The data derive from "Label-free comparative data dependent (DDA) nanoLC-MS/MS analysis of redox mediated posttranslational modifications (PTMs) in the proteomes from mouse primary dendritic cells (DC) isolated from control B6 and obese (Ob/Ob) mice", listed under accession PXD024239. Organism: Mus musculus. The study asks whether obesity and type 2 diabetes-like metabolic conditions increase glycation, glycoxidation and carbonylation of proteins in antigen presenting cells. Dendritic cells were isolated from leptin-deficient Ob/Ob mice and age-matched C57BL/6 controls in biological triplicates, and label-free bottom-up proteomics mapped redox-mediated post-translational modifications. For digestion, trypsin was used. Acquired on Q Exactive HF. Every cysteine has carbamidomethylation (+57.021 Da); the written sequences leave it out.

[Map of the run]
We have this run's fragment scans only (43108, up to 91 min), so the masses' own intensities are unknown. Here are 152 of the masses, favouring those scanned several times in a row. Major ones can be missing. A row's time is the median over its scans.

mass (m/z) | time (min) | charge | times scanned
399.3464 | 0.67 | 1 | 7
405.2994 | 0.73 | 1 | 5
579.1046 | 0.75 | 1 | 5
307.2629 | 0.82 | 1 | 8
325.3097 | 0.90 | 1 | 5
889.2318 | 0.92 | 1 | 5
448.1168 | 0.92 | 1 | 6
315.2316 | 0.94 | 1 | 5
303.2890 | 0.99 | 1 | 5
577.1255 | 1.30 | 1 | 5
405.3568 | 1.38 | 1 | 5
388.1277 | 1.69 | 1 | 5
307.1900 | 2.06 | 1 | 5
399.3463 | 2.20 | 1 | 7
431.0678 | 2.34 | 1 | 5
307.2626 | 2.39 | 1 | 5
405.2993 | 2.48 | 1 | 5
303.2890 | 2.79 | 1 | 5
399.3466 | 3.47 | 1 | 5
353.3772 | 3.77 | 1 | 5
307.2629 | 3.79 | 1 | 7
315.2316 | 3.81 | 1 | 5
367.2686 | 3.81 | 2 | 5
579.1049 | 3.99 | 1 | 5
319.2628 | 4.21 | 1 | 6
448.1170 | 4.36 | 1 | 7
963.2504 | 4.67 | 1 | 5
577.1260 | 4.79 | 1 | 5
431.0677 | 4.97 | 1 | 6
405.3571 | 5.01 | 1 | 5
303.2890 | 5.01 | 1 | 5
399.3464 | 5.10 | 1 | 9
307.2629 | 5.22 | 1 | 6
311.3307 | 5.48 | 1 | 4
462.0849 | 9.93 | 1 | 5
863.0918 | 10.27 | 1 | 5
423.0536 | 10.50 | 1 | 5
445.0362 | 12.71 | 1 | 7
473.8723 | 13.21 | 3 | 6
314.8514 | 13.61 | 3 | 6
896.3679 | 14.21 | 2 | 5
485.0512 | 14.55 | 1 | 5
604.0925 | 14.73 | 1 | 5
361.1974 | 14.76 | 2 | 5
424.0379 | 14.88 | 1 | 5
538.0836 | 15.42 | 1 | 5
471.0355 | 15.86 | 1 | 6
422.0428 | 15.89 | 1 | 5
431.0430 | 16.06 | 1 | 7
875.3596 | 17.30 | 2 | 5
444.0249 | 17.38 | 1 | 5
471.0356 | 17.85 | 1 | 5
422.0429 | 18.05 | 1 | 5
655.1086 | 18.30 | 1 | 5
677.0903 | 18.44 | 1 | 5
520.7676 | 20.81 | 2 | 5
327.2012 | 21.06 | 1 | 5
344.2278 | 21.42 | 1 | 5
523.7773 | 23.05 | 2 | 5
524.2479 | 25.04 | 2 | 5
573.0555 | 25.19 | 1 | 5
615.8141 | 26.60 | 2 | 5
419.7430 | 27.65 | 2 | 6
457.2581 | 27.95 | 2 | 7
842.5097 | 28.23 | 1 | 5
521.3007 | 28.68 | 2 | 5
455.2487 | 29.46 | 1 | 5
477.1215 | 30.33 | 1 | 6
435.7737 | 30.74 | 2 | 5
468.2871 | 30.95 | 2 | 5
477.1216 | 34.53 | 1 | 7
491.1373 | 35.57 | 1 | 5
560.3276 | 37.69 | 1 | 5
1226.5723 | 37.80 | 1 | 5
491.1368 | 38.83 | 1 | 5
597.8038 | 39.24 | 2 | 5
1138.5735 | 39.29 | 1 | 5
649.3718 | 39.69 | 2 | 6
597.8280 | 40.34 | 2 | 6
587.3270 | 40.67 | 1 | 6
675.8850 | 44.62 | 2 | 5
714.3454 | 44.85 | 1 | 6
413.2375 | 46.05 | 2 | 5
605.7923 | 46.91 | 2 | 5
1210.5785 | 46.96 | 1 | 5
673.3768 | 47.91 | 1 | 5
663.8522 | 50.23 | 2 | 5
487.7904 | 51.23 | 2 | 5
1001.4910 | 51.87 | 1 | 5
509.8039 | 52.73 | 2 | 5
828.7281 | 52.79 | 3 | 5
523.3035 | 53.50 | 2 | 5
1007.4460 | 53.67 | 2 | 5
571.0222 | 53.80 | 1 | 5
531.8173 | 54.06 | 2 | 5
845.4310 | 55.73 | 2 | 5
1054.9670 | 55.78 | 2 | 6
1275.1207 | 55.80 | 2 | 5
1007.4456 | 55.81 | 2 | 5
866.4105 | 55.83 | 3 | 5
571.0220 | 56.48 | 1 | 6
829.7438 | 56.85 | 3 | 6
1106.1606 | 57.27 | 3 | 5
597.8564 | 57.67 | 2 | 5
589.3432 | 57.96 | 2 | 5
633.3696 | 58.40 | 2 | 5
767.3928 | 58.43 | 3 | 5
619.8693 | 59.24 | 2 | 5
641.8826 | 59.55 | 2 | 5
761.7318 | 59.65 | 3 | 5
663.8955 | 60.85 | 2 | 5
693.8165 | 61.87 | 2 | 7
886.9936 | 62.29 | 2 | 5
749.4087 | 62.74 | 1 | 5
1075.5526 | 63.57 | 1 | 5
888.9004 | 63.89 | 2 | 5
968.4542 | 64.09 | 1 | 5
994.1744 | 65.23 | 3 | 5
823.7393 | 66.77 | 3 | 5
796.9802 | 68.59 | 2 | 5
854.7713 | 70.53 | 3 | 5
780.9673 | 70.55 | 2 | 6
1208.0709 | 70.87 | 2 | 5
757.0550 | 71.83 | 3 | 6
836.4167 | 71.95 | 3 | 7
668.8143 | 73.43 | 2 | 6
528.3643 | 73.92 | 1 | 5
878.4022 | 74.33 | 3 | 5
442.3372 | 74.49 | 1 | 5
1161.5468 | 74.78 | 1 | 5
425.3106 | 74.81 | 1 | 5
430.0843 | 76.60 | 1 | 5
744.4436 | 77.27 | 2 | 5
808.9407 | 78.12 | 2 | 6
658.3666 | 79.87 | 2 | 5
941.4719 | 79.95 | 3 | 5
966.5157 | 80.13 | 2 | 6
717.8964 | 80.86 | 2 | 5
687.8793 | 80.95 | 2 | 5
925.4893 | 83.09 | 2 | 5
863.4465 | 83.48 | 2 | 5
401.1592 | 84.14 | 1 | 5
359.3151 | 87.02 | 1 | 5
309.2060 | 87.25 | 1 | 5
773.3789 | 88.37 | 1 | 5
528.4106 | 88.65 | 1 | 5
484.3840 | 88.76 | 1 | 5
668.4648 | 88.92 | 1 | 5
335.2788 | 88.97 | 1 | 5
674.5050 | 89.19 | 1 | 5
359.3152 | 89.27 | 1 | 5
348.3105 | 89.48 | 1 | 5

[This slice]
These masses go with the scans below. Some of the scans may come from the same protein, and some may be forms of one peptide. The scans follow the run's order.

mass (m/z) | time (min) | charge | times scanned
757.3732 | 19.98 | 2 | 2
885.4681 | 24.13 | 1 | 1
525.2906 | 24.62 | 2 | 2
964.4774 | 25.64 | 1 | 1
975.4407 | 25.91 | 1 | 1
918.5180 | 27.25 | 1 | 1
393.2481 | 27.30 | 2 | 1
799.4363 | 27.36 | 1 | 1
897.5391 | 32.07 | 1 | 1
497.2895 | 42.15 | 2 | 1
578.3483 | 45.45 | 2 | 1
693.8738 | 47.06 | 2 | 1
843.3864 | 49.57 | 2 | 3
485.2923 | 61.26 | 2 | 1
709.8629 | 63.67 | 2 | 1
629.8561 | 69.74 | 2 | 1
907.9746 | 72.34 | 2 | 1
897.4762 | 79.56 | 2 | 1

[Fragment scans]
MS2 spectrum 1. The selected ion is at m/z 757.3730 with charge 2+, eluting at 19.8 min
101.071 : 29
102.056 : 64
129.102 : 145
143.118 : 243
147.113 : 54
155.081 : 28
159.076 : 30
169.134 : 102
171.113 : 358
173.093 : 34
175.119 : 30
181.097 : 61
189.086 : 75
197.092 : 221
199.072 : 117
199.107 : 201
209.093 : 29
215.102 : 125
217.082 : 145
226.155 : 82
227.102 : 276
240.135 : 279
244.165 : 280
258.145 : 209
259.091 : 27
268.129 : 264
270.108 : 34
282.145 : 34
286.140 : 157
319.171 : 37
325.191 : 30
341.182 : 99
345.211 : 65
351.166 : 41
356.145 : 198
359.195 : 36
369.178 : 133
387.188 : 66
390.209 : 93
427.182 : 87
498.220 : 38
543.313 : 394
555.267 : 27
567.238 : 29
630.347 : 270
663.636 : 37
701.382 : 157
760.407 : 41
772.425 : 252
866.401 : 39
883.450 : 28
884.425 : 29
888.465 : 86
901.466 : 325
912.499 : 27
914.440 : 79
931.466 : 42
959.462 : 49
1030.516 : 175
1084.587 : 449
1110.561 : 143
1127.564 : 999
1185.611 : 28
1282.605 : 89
Peak identities:
* 147.113 = y1+ +K
* 244.165 = y2+ +P
* 345.211 = y3+ +T
* 543.313 = y5+ +PT
* 630.347 = y6+ +S
* 701.382 = y7+ +A
* 772.425 = y8+ +A
* 901.466 = y9+ +E
* 1030.516 = y10+ +E
* 1127.564 = y11+ +P
* 171.113 = b2+ +VA
* 258.145 = b3+ +S
* 387.188 = b4+ +E
* 129.102 = y1-H2O+
* 226.155 = y2-H2O+
* 883.450 = y9-H2O+
* 884.425 = y9-NH3+
* 240.135 = b3-H2O+
* 369.178 = b4-H2O+
* 866.401 = b9-H2O+
* 143.118 = a2+
* 359.195 = a4+
* 159.076 = internal AS
* 181.097 = internal PT-H2O
* 189.086 = internal SE-CO
* 199.072 = internal SE-H2O
* 199.107 = internal PT
* 209.093 = internal EP-H2O
* 217.082 = internal SE
* 227.102 = internal EP
* 259.091 = internal EE
* 268.129 = internal SPT-H2O
* 286.140 = internal SPT
* 356.145 = internal EPE
* 427.182 = internal PEEA
* 498.220 = internal PEEAA
* 102.056 = E immonium
Likeliest peptide: VASEPEEAASPTTPK (99%)

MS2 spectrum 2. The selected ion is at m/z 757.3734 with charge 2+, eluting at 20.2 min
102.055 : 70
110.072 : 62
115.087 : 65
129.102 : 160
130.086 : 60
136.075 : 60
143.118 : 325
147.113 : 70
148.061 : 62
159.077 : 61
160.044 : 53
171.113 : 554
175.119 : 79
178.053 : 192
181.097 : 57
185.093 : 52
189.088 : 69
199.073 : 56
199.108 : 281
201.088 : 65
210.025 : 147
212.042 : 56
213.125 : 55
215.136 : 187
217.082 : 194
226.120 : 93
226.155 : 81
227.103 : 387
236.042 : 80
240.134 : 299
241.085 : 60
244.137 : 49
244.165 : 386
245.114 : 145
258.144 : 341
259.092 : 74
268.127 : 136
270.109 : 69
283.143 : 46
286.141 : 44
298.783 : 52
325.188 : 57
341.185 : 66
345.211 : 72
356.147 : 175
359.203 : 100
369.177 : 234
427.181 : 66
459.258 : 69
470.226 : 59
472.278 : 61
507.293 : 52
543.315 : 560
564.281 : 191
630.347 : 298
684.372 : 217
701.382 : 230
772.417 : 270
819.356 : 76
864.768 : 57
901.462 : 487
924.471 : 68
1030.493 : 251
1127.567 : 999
The same precursor as scan 1 and at about the same time. Recurring here: that scan's y2+, y3+, y5+, y6+, y7+, y8+, y9+ and y11+.
Peak identities:
* 147.113 = y1+ +K
* 244.165 = y2+ +P
* 345.211 = y3+ +T
* 543.315 = y5+ +PT
* 630.347 = y6+ +S
* 701.382 = y7+ +A
* 772.417 = y8+ +A
* 901.462 = y9+ +E
* 1127.567 = y11+ +PE
* 564.281 = y11++
* 171.113 = b2+ +VA
* 258.144 = b3+ +S
* 129.102 = y1-H2O+
* 130.086 = y1-NH3+
* 226.155 = y2-H2O+
* 240.134 = b3-H2O+
* 369.177 = b4-H2O+
* 143.118 = a2+
* 159.077 = internal AS
* 181.097 = internal PT-H2O
* 185.093 = internal SP
* 189.088 = internal SE-CO
* 199.073 = internal SE-H2O
* 199.108 = internal PT
* 201.088 = internal EA
* 217.082 = internal SE
* 227.103 = internal EP
* 259.092 = internal EE
* 268.127 = internal SPT-H2O
* 286.141 = internal SPT
* 356.147 = internal EPE
* 427.181 = internal PEEA
* 102.055 = E immonium
Likeliest peptide: VASEPEEAASPTTPK (99%)

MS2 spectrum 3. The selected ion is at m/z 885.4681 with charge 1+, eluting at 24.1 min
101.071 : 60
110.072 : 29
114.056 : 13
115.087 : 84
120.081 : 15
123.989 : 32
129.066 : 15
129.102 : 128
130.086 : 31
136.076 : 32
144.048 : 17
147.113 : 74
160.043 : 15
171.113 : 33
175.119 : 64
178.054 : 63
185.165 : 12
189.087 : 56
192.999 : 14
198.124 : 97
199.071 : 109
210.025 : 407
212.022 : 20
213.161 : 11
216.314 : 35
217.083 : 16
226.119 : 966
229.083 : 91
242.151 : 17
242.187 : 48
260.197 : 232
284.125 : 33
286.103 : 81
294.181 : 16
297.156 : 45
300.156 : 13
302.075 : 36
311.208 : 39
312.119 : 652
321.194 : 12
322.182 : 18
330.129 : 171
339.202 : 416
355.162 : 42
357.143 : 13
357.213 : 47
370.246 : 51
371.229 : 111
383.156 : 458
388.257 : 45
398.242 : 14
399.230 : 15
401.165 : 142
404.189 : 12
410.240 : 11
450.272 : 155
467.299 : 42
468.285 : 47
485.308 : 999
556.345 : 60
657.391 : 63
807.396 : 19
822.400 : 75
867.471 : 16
Peak identities:
* 147.113 = y1+ +K
* 260.197 = y2+ +L
* 388.257 = y3+ +Q
* 485.308 = y4+ +P
* 556.345 = y5+ +A
* 657.391 = y6+ +T
* 114.056 = b1+ +[+42.0106]-A
* 229.083 = b2+ +D
* 330.129 = b3+ +T
* 401.165 = b4+ +A
* 129.102 = y1-H2O+
* 242.187 = y2-H2O+
* 370.246 = y3-H2O+
* 467.299 = y4-H2O+
* 468.285 = y4-NH3+
* 383.156 = b4-H2O+
* 297.156 = internal APQ
* 339.202 = internal PQL
* 410.240 = internal APQL
* 101.071 = Q immonium
Likeliest peptide: [+42.0106]-ADTAPQLK (99%)

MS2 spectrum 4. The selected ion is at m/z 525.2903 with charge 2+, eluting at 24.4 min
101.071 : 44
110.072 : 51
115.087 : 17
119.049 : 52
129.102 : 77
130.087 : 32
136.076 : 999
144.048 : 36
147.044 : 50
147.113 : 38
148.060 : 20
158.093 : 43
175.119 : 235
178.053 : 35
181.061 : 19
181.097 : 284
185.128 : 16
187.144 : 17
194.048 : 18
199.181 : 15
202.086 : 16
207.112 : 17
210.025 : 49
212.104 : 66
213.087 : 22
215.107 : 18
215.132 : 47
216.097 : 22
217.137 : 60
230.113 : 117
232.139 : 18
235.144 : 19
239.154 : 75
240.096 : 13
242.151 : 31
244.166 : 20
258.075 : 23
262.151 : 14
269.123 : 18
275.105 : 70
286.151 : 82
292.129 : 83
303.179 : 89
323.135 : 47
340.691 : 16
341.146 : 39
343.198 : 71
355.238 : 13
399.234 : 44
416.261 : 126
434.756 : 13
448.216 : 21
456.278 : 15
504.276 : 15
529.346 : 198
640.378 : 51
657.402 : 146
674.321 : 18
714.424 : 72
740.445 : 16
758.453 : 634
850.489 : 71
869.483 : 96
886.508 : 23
Peak identities:
* 175.119 = y1+ +R
* 303.179 = y2+ +Q
* 416.261 = y3+ +I
* 529.346 = y4+ +L
* 657.402 = y5+ +Q
* 758.453 = y6+ +T
* 886.508 = y7+ +Q
* 292.129 = b2+ +YQ
* 158.093 = y1-NH3+
* 286.151 = y2-NH3+
* 399.234 = y3-NH3+
* 640.378 = y5-NH3+
* 740.445 = y6-H2O+
* 869.483 = y7-NH3+
* 434.756 = y7-H2O++
* 275.105 = b2-NH3+
* 212.104 = internal QT-H2O
* 230.113 = internal QT
* 242.151 = internal QL
* 343.198 = internal TQL
* 456.278 = internal TQLI
* 101.071 = Q immonium
* 136.076 = Y immonium
Likeliest peptide: YQTQLIQR (99%)

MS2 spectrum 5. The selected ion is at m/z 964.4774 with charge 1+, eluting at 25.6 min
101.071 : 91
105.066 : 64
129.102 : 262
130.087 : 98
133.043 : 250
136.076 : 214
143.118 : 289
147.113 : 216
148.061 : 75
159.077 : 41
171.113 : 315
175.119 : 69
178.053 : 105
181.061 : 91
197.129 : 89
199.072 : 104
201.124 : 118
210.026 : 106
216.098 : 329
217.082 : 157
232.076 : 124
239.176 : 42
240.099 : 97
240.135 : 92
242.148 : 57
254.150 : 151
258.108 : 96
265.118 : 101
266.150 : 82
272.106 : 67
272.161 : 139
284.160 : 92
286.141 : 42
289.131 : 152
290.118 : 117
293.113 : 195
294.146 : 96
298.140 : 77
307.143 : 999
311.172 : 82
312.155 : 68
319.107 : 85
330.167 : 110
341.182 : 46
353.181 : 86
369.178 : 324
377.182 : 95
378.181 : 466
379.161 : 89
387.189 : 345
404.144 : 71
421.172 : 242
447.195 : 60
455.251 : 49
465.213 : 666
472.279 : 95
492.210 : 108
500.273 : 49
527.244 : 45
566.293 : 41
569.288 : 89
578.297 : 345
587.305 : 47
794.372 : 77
Peak identities:
* 147.113 = y1+ +K
* 307.143 = y2+ +C
* 378.181 = y3+ +A
* 465.213 = y4+ +S
* 578.297 = y5+ +L
* 794.372 = y7+ +TD
* 171.113 = b2+ +GL
* 272.161 = b3+ +T
* 387.189 = b4+ +D
* 500.273 = b5+ +L
* 587.305 = b6+ +S
* 129.102 = y1-H2O+
* 289.131 = y2-H2O+
* 369.178 = b4-H2O+
* 569.288 = b6-H2O+
* 143.118 = a2+
* 472.279 = a5+
* 159.077 = internal SA
* 199.072 = internal TD-H2O
* 201.124 = internal LS
* 217.082 = internal TD
* 232.076 = internal AC
* 312.155 = internal LTD-H2O
* 319.107 = internal SAC
* 330.167 = internal LTD
* 133.043 = C(cam) immonium
Likeliest peptide: GLTDLSACK (99%)

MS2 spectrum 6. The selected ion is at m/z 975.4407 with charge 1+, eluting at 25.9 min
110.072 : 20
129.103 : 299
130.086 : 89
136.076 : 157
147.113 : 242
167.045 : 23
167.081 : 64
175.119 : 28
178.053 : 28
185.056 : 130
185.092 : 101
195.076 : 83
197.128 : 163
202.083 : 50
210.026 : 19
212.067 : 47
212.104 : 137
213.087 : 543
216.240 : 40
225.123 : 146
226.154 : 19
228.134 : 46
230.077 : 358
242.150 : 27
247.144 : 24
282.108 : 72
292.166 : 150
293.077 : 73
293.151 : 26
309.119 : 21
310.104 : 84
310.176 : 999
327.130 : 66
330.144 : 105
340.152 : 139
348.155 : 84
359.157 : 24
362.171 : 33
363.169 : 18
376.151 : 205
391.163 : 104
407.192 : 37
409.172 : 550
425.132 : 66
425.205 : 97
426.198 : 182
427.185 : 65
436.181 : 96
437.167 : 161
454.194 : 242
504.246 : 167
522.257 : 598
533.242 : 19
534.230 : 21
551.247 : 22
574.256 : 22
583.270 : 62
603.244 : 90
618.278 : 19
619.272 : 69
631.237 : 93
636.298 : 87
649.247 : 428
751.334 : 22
Peak identities:
* 147.113 = y1+ +K
* 310.176 = y2+ +Y
* 425.205 = y3+ +D
* 522.257 = y4+ +P
* 636.298 = y5+ +N
* 751.334 = y6+ +D
* 225.123 = b2+ +[-17.0265]-QI
* 340.152 = b3+ +D
* 454.194 = b4+ +N
* 551.247 = b5+ +P
* 129.103 = y1-H2O+
* 292.166 = y2-H2O+
* 407.192 = y3-H2O+
* 504.246 = y4-H2O+
* 619.272 = y5-NH3+
* 436.181 = b4-H2O+
* 437.167 = b4-NH3+
* 533.242 = b5-H2O+
* 649.247 = b6-NH3+
* 197.128 = a2+
* 426.198 = a4+
* 185.092 = internal PD-CO
* 202.083 = internal DN-CO
* 212.104 = internal NP
* 213.087 = internal PD
* 230.077 = internal DN
* 327.130 = internal DNP
* 376.151 = internal PDY
* 136.076 = Y immonium
Likeliest peptide: [-17.0265]-QIDNPDYK (99%)

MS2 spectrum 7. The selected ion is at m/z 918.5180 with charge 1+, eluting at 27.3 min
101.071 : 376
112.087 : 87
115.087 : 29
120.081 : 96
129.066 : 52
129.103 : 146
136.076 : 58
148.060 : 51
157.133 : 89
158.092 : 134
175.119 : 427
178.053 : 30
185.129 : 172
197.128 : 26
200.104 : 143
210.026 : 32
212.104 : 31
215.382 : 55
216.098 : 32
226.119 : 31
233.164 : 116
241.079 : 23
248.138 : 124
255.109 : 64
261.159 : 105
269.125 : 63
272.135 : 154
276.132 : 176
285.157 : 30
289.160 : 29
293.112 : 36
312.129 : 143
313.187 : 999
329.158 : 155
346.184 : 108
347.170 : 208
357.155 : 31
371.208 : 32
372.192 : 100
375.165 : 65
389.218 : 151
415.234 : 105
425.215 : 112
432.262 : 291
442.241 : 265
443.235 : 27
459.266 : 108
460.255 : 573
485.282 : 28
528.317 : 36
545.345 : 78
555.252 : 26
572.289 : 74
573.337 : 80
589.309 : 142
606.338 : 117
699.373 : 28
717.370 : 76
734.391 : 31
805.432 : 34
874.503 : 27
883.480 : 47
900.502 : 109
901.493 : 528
Peak identities:
* 175.119 = y1+ +R
* 289.160 = y2+ +N
* 346.184 = y3+ +G
* 459.266 = y4+ +I
* 606.338 = y5+ +F
* 734.391 = y6+ +Q
* 805.432 = y7+ +A
* 185.129 = b2+ +LA
* 313.187 = b3+ +Q
* 460.255 = b4+ +F
* 573.337 = b5+ +I
* 589.309 = y5-NH3+
* 717.370 = y6-NH3+
* 442.241 = b4-H2O+
* 443.235 = b4-NH3+
* 157.133 = a2+
* 432.262 = a4+
* 545.345 = a5+
* 900.502 = prec-H2O+
* 901.493 = prec-NH3+
* 200.104 = internal AQ
* 233.164 = internal FI-CO
* 248.138 = internal QF-CO
* 261.159 = internal FI
* 276.132 = internal QF
* 285.157 = internal IGN
* 347.170 = internal AQF
* 389.218 = internal QFI
* 101.071 = Q immonium
* 112.087 = R-NH3 immonium
* 120.081 = F immonium
Likeliest peptide: LAQFIGNR (99%)

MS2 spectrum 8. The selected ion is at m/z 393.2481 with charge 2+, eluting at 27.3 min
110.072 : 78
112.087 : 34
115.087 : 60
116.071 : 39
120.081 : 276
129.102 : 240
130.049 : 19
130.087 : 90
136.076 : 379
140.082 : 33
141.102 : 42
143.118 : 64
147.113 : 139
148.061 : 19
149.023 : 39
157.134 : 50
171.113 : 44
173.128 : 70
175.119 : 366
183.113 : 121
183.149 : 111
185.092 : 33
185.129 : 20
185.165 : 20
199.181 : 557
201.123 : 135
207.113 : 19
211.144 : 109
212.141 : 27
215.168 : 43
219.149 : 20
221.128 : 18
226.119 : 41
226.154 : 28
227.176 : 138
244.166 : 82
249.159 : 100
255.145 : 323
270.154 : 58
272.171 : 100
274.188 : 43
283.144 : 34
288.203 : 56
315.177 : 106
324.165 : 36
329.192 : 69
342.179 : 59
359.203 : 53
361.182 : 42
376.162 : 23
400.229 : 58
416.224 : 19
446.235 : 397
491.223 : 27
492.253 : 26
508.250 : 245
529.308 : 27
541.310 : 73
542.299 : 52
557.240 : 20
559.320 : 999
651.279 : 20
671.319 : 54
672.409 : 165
Peak identities:
* 175.119 = y1+ +R
* 272.171 = y2+ +P
* 359.203 = y3+ +S
* 446.235 = y4+ +S
* 559.320 = y5+ +L
* 672.409 = y6+ +L
* 227.176 = b2+ +LL
* 255.145 = y2-NH3+
* 342.179 = y3-NH3+
* 541.310 = y5-H2O+
* 542.299 = y5-NH3+
* 199.181 = a2+
* 173.128 = internal LS-CO
* 183.113 = internal LS-H2O
* 185.092 = internal SP
* 201.123 = internal LS
* 112.087 = R-NH3 immonium
Likeliest peptide: LLLSSPR (90%); IILSSPR (5%)
These differ only by I and L, which have the same mass.

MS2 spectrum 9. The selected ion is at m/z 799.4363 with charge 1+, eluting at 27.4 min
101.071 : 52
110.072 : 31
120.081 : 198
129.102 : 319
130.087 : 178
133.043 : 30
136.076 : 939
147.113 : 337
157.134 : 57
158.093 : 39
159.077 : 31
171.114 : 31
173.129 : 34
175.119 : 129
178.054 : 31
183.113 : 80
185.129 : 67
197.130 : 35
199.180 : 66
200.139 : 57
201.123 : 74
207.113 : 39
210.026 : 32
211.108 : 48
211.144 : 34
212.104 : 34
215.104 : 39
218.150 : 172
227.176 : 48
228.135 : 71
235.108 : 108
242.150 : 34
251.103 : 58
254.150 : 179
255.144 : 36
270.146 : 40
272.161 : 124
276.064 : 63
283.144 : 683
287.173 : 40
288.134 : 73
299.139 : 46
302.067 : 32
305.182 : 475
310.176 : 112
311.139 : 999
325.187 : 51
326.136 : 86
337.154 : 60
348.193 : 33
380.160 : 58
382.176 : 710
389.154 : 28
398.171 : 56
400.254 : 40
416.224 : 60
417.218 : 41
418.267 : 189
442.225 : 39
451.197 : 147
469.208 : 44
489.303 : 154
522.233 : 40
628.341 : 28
Peak identities:
* 147.113 = y1+ +K
* 218.150 = y2+ +A
* 305.182 = y3+ +S
* 418.267 = y4+ +L
* 489.303 = y5+ +A
* 311.139 = b2+ +FY
* 382.176 = b3+ +A
* 129.102 = y1-H2O+
* 200.139 = y2-H2O+
* 287.173 = y3-H2O+
* 400.254 = y4-H2O+
* 283.144 = a2+
* 157.134 = internal AL-CO
* 159.077 = internal SA
* 173.129 = internal LS-CO
* 183.113 = internal LS-H2O
* 185.129 = internal AL
* 201.123 = internal LS
* 207.113 = internal YA-CO
* 235.108 = internal YA
* 254.150 = internal ALS-H2O
* 272.161 = internal ALS
* 348.193 = internal YAL
* 120.081 = F immonium
* 136.076 = Y immonium
Likeliest peptide: FYALSAK (98%)

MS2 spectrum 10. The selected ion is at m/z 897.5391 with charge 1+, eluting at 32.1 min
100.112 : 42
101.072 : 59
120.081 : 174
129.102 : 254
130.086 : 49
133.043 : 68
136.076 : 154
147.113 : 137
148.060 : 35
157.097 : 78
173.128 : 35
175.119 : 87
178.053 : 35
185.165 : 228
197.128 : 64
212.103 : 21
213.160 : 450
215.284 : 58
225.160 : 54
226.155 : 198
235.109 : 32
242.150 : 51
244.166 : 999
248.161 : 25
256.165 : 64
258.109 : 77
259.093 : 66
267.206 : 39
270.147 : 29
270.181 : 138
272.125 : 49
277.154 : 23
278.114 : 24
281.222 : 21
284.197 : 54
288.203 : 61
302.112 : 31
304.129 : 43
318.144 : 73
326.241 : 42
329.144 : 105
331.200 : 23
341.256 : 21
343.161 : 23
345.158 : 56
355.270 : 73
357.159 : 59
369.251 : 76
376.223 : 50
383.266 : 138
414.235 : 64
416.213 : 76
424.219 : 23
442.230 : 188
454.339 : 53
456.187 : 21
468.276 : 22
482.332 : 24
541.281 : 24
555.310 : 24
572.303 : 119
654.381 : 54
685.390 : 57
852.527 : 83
Peak identities:
* 147.113 = y1+ +K
* 244.166 = y2+ +P
* 416.213 = y4+ +GD
* 572.303 = y6+ +GV
* 685.390 = y7+ +L
* 213.160 = b2+ +VL
* 326.241 = b3+ +L
* 383.266 = b4+ +G
* 482.332 = b5+ +V
* 654.381 = b7+ +GD
* 129.102 = y1-H2O+
* 226.155 = y2-H2O+
* 185.165 = a2+
* 355.270 = a4+
* 454.339 = a5+
* 157.097 = internal GV
* 270.181 = internal LGV
* 272.125 = internal VGD
* 284.197 = internal LLG
* 329.144 = internal GVGD
Likeliest peptide: VLLGVGDPK (99%)

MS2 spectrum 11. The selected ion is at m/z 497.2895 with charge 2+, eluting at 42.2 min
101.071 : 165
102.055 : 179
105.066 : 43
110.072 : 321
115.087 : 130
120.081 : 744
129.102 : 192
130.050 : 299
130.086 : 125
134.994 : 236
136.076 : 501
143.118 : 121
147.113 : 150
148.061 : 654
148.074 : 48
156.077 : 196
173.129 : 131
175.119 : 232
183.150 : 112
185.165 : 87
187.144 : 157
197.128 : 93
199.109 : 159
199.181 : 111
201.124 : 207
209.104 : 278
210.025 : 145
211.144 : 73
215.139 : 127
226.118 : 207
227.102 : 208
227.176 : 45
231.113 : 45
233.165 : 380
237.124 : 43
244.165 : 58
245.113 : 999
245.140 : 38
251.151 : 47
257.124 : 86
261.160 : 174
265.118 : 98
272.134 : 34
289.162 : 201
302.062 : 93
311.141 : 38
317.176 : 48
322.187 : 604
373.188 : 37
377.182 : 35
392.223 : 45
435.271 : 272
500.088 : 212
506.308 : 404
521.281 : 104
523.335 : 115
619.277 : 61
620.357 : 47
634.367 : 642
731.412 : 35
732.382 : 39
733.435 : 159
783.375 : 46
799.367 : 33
Peak identities:
* 148.061 = y1+ +E
* 209.104 = b2+ +AH
* 322.187 = b3+ +L
* 435.271 = b4+ +L
* 506.308 = b5+ +A
* 634.367 = b6+ +Q
* 733.435 = b7+ +V
* 130.050 = y1-H2O+
* 101.071 = Q immonium
* 102.055 = E immonium
* 110.072 = H immonium
Likeliest peptide: AHLLAQVIE (99%)

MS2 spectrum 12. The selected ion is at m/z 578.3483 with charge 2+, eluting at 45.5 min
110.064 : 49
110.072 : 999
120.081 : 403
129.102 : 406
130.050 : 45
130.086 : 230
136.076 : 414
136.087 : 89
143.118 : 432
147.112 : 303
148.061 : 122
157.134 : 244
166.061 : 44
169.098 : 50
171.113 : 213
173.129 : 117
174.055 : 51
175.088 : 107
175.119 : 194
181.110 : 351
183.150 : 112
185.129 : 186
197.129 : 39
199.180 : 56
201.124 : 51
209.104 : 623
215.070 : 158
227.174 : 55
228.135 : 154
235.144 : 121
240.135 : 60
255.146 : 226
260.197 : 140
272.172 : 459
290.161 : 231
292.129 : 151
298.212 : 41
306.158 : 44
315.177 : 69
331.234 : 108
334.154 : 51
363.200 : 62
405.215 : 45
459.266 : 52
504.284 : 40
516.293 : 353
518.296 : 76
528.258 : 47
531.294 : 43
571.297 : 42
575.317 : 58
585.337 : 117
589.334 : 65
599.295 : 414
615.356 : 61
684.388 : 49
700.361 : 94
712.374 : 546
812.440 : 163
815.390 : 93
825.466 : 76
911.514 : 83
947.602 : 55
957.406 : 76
Peak identities:
* 147.112 = y1+ +K
* 260.197 = y2+ +L
* 331.234 = y3+ +A
* 947.602 = y9+
* 209.104 = b2+ +HA
* 528.258 = b5+ +VGY
* 599.295 = b6+ +A
* 712.374 = b7+ +L
* 825.466 = b8+ +L
* 129.102 = y1-H2O+
* 130.086 = y1-NH3+
* 290.161 = b3-H2O+
* 181.110 = a2+
* 571.297 = a6+
* 684.388 = a7+
* 143.118 = internal AV-CO
* 157.134 = internal AL-CO
* 171.113 = internal AV
* 185.129 = internal AL
* 199.180 = internal LL-CO
* 227.174 = internal LL
* 228.135 = internal AVG
* 292.129 = internal GYA
* 298.212 = internal ALL
* 405.215 = internal GYAL
* 110.072 = H immonium
* 136.076 = Y immonium
Likeliest peptide: HAVGYALLALK (99%)

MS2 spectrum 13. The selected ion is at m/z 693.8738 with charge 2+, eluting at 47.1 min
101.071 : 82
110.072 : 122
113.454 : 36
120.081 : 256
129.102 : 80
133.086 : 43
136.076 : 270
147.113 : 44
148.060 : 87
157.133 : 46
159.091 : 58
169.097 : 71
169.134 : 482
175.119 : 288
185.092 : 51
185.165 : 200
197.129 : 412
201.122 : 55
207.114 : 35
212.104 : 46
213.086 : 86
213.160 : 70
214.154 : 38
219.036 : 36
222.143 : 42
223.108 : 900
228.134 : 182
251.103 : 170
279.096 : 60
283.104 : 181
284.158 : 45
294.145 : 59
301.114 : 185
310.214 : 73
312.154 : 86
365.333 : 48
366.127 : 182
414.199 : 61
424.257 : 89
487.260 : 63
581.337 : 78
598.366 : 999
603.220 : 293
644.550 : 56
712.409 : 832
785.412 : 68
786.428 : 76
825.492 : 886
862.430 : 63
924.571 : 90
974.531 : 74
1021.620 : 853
Peak identities:
* 175.119 = y1+ +R
* 598.366 = y5+
* 712.409 = y6+ +N
* 825.492 = y7+ +L
* 924.571 = y8+ +V
* 1021.620 = y9+ +P
* 251.103 = b2+ +SY
* 366.127 = b3+ +D
* 581.337 = y5-NH3+
* 223.108 = a2+
* 169.134 = internal PV-CO
* 185.092 = internal DP-CO
* 185.165 = internal VL-CO
* 197.129 = internal PV
* 212.104 = internal NP
* 213.086 = internal DP
* 213.160 = internal VL
* 228.134 = internal LN
* 279.096 = internal YD
* 310.214 = internal PVL
* 312.154 = internal DPV
* 424.257 = internal PVLN
* 136.076 = Y immonium
Likeliest peptide: SYDPVLNPVLNR (99%)

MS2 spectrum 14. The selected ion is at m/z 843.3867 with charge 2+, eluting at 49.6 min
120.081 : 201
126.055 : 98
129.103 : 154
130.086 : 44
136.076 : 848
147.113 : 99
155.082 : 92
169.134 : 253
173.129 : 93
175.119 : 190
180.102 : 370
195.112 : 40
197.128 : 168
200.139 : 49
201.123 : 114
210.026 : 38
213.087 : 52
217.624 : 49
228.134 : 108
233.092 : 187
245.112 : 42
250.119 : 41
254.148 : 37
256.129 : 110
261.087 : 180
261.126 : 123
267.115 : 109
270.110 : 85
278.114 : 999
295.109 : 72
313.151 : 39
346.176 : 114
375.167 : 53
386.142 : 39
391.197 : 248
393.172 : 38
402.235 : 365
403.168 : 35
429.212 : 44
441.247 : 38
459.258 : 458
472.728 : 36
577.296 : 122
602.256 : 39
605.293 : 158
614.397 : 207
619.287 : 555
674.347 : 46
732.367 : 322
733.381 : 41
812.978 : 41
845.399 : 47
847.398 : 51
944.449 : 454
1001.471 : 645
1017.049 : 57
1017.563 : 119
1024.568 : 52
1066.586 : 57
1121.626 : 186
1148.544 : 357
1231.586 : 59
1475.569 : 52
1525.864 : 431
Peak identities:
* 147.113 = y1+ +K
* 402.235 = y4+ +PGT
* 459.258 = y5+ +G
* 619.287 = y6+ +C
* 732.367 = y7+ +I
* 847.398 = y8+ +D
* 944.449 = y9+ +P
* 472.728 = y9++
* 1001.471 = y10+ +G
* 1148.544 = y11+ +F
* 278.114 = b2+ +YN
* 391.197 = b3+ +I
* 129.103 = y1-H2O+
* 130.086 = y1-NH3+
* 441.247 = y5-H2O+
* 602.256 = y6-NH3+
* 1231.586 = y12-CH4SO+
* 261.087 = b2-NH3+
* 250.119 = a2+
* 155.082 = internal GP
* 200.139 = internal NI-CO
* 213.087 = internal PD
* 228.134 = internal NI
* 256.129 = internal PGT
* 261.126 = internal IM[+15.9949]
* 267.115 = internal M[+15.9949]F-CO
* 270.110 = internal GPD
* 295.109 = internal M[+15.9949]F
* 313.151 = internal GPGT
* 375.167 = internal NIM[+15.9949]
* 120.081 = F immonium
* 136.076 = Y immonium
Likeliest peptide: YNIM[+15.9949]FGPDICGPGTK (99%)

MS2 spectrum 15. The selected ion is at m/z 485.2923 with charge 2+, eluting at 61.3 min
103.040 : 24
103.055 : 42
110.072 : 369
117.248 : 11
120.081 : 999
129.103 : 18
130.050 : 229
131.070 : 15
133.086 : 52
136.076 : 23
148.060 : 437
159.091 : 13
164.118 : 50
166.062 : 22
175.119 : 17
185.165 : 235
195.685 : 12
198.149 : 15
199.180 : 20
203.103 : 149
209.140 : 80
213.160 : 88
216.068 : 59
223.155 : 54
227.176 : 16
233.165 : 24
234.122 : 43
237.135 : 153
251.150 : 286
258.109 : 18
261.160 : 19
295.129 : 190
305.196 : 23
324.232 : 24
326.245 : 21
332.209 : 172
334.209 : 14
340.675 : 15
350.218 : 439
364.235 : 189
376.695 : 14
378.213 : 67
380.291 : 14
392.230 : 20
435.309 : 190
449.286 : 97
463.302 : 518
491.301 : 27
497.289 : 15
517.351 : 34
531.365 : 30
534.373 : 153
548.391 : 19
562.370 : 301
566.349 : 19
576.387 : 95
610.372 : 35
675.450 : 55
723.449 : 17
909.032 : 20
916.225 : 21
Peak identities:
* 148.060 = y1+ +E
* 295.129 = y2+ +F
* 213.160 = b2+ +VL
* 326.245 = b3+ +L
* 463.302 = b4+ +H
* 562.370 = b5+ +V
* 675.450 = b6+ +L
* 130.050 = y1-H2O+
* 185.165 = a2+
* 435.309 = a4+
* 534.373 = a5+
* 199.180 = internal LL-CO
* 209.140 = internal HV-CO
* 223.155 = internal LH-CO
* 227.176 = internal LL
* 233.165 = internal LF-CO
* 237.135 = internal HV
* 251.150 = internal LH
* 261.160 = internal LF
* 350.218 = internal LHV
* 364.235 = internal LLH
* 497.289 = internal HVLF
* 110.072 = H immonium
* 120.081 = F immonium
Likeliest peptide: VLLHVLFE (98%)

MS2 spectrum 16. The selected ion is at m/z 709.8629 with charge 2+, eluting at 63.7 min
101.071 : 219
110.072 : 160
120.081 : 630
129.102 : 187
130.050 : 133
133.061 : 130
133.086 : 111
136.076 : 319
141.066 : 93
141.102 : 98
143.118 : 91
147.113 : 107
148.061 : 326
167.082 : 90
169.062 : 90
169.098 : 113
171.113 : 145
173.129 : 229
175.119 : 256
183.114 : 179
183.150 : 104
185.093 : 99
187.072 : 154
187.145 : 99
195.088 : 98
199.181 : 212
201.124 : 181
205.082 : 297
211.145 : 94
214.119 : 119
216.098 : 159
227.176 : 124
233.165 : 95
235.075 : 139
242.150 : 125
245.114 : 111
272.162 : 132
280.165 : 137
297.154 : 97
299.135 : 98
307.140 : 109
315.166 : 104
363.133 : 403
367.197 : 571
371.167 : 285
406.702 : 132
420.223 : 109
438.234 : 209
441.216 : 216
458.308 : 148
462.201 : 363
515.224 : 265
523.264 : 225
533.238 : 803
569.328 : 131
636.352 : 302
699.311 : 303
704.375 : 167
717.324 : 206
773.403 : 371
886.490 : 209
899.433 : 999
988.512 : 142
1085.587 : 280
Peak identities:
* 148.061 = y1+ +E
* 205.082 = y2+ +G
* 886.490 = y9+
* 235.075 = b2+ +M[+15.9949]S
* 363.133 = b3+ +Q
* 462.201 = b4+ +V
* 533.238 = b5+ +A
* 717.324 = b7+ +PS
* 130.050 = y1-H2O+
* 187.072 = y2-H2O+
* 299.135 = b3-CH4SO+
* 515.224 = b5-H2O+
* 699.311 = b7-H2O+
* 899.433 = b9-H2O+
* 272.162 = internal LSA
* 297.154 = internal SQV-H2O
* 315.166 = internal SQV
* 569.328 = internal PSLSAL
* 101.071 = Q immonium
Likeliest peptide: M[+15.9949]SQVAPSLSALIGE (99%)

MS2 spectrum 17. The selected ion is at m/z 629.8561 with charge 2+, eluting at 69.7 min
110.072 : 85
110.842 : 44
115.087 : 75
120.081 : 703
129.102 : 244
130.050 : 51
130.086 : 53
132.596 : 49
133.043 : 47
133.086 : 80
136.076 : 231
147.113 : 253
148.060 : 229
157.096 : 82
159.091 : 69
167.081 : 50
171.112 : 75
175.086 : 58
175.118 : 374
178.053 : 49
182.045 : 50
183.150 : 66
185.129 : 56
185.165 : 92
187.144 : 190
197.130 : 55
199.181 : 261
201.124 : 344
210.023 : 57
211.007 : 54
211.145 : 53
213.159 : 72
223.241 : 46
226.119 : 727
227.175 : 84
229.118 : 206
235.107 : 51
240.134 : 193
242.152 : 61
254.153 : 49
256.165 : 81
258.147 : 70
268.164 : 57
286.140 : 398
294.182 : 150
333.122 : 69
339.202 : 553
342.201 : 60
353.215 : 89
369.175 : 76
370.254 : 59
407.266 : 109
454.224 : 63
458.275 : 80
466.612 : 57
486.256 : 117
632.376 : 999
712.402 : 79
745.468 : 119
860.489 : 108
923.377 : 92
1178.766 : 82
Peak identities:
* 147.113 = y1+ +K
* 294.182 = y2+ +F
* 407.266 = y3+ +L
* 632.376 = y5+ +PQ
* 745.468 = y6+ +I
* 860.489 = y7+ +D
* 286.140 = b3+ +GDI
* 129.102 = y1-H2O+
* 130.086 = y1-NH3+
* 258.147 = a3+
* 339.202 = internal IPQ
* 342.201 = internal DII
* 120.081 = F immonium
Likeliest peptide: GDIIDIPQLFK (99%)

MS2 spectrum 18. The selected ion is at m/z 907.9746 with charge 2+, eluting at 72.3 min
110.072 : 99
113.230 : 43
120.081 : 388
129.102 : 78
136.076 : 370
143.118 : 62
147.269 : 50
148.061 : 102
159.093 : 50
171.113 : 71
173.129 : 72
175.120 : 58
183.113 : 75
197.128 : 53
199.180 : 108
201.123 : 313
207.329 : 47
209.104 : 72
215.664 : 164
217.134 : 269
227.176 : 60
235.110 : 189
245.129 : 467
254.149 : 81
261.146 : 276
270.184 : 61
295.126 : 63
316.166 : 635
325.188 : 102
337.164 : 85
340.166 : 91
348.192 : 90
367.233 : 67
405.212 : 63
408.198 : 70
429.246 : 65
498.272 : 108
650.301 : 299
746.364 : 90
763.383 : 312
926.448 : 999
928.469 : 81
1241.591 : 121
Peak identities:
* 148.061 = y1+ +E
* 261.146 = y2+ +I
* 209.104 = b2+ +AH
* 337.164 = b3+ +Q
* 408.198 = b4+ +A
* 650.301 = b6+ +NQ
* 763.383 = b7+ +L
* 926.448 = b8+ +Y
* 1241.591 = b11+ +PFA
* 746.364 = b7-NH3+
* 173.129 = internal IS-CO
* 183.113 = internal IS-H2O
* 199.180 = internal LI-CO
* 201.123 = internal IS
* 217.134 = internal PF-CO
* 227.176 = internal LI
* 245.129 = internal PF
* 316.166 = internal PFA
* 405.212 = internal QLY
* 110.072 = H immonium
* 120.081 = F immonium
* 136.076 = Y immonium
Likeliest peptide: AHQANQLYPFAISLIE (99%)

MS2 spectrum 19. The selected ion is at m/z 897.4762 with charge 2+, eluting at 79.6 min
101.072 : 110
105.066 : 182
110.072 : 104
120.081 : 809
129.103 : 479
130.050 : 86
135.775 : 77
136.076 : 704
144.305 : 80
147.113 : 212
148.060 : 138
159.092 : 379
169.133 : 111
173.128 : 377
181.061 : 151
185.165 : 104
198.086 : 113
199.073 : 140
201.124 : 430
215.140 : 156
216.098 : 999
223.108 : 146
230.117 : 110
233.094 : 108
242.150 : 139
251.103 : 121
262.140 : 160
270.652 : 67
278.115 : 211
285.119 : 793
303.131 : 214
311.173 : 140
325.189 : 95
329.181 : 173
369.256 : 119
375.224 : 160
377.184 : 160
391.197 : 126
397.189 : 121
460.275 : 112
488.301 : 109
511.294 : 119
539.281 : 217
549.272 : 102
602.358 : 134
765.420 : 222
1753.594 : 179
Peak identities:
* 147.113 = y1+ +K
* 262.140 = y2+ +D
* 375.224 = y3+ +L
* 488.301 = y4+ +I
* 602.358 = y5+ +N
* 765.420 = y6+ +Y
* 216.098 = b2+ +SQ
* 303.131 = b3+ +S
* 129.103 = y1-H2O+
* 198.086 = b2-H2O+
* 199.073 = b2-NH3+
* 285.119 = b3-H2O+
* 173.128 = internal SL-CO
* 201.124 = internal SL
* 242.150 = internal IQ
* 278.115 = internal YN
* 311.173 = internal QSL-H2O
* 329.181 = internal QSL
* 377.184 = internal VYN
* 391.197 = internal YNI
* 101.072 = Q immonium
* 136.076 = Y immonium
* 159.092 = W immonium
Likeliest peptide: SQSLSIQWVYNILDK (99%)

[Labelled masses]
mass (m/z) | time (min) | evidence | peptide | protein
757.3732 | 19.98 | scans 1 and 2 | VASEPEEAASPTTPK | Nop56
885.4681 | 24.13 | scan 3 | [+42.0106]-ADTAPQLK | Dcps
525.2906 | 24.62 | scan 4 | YQTQLIQR | Dync1h1
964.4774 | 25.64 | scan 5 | GLTDLSACK | Nop56
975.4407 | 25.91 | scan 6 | [-17.0265]-QIDNPDYK | Calr
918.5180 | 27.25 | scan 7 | LAQFIGNR | Nop56
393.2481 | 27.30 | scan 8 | LLLSSPR | Padi4 (or a close relative)
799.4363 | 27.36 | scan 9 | FYALSAK | Calr
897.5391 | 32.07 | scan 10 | VLLGVGDPK | Nop56
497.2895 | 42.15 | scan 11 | AHLLAQVIE | Dcps
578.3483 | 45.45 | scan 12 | HAVGYALLALK | Nop56
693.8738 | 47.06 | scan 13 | SYDPVLNPVLNR | Dync1h1
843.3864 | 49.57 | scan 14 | YNIM[+15.9949]FGPDICGPGTK | Calr
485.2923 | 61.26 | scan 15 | VLLHVLFE | Nop56
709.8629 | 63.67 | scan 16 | M[+15.9949]SQVAPSLSALIGE | Nop56
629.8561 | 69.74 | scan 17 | GDIIDIPQLFK | Padi4 (or a close relative)
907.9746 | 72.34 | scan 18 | AHQANQLYPFAISLIE | Dync1h1
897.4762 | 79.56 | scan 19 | SQSLSIQWVYNILDK | Dcps

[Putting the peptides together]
- Scans 1, 2, 5, 7, 10, 12, 15 and 16: 7 peptides of Nucleolar protein 56 (Nop56, Q9D6Z1). These scans cover residues 2-20, 91-99, 135-143, 213-220, 289-302 and 534-548 of its 580 residues.
- Scans 3, 11 and 19: 3 peptides of m7GpppX diphosphatase (Dcps, Q9DAR7). These scans cover residues 2-9, 167-181 and 294-302 of its 338 residues.
- Scans 4, 13 and 18: 3 peptides of Cytoplasmic dynein 1 heavy chain 1 (Dync1h1, Q9JHU4). These scans cover residues 602-609, 766-781 and 3638-3649 of its 4644 residues.
- Scans 6, 9 and 14: 3 peptides of Calreticulin (Calr, P14211). These scans cover residues 74-80, 128-142 and 279-286 of its 416 residues.
- Scans 8 and 17: 2 peptides of Protein-arginine deiminase type-4 (Padi4, Q9Z183). These scans cover residues 489-495 and 561-571 of its 666 residues. Each could also come from a close relative.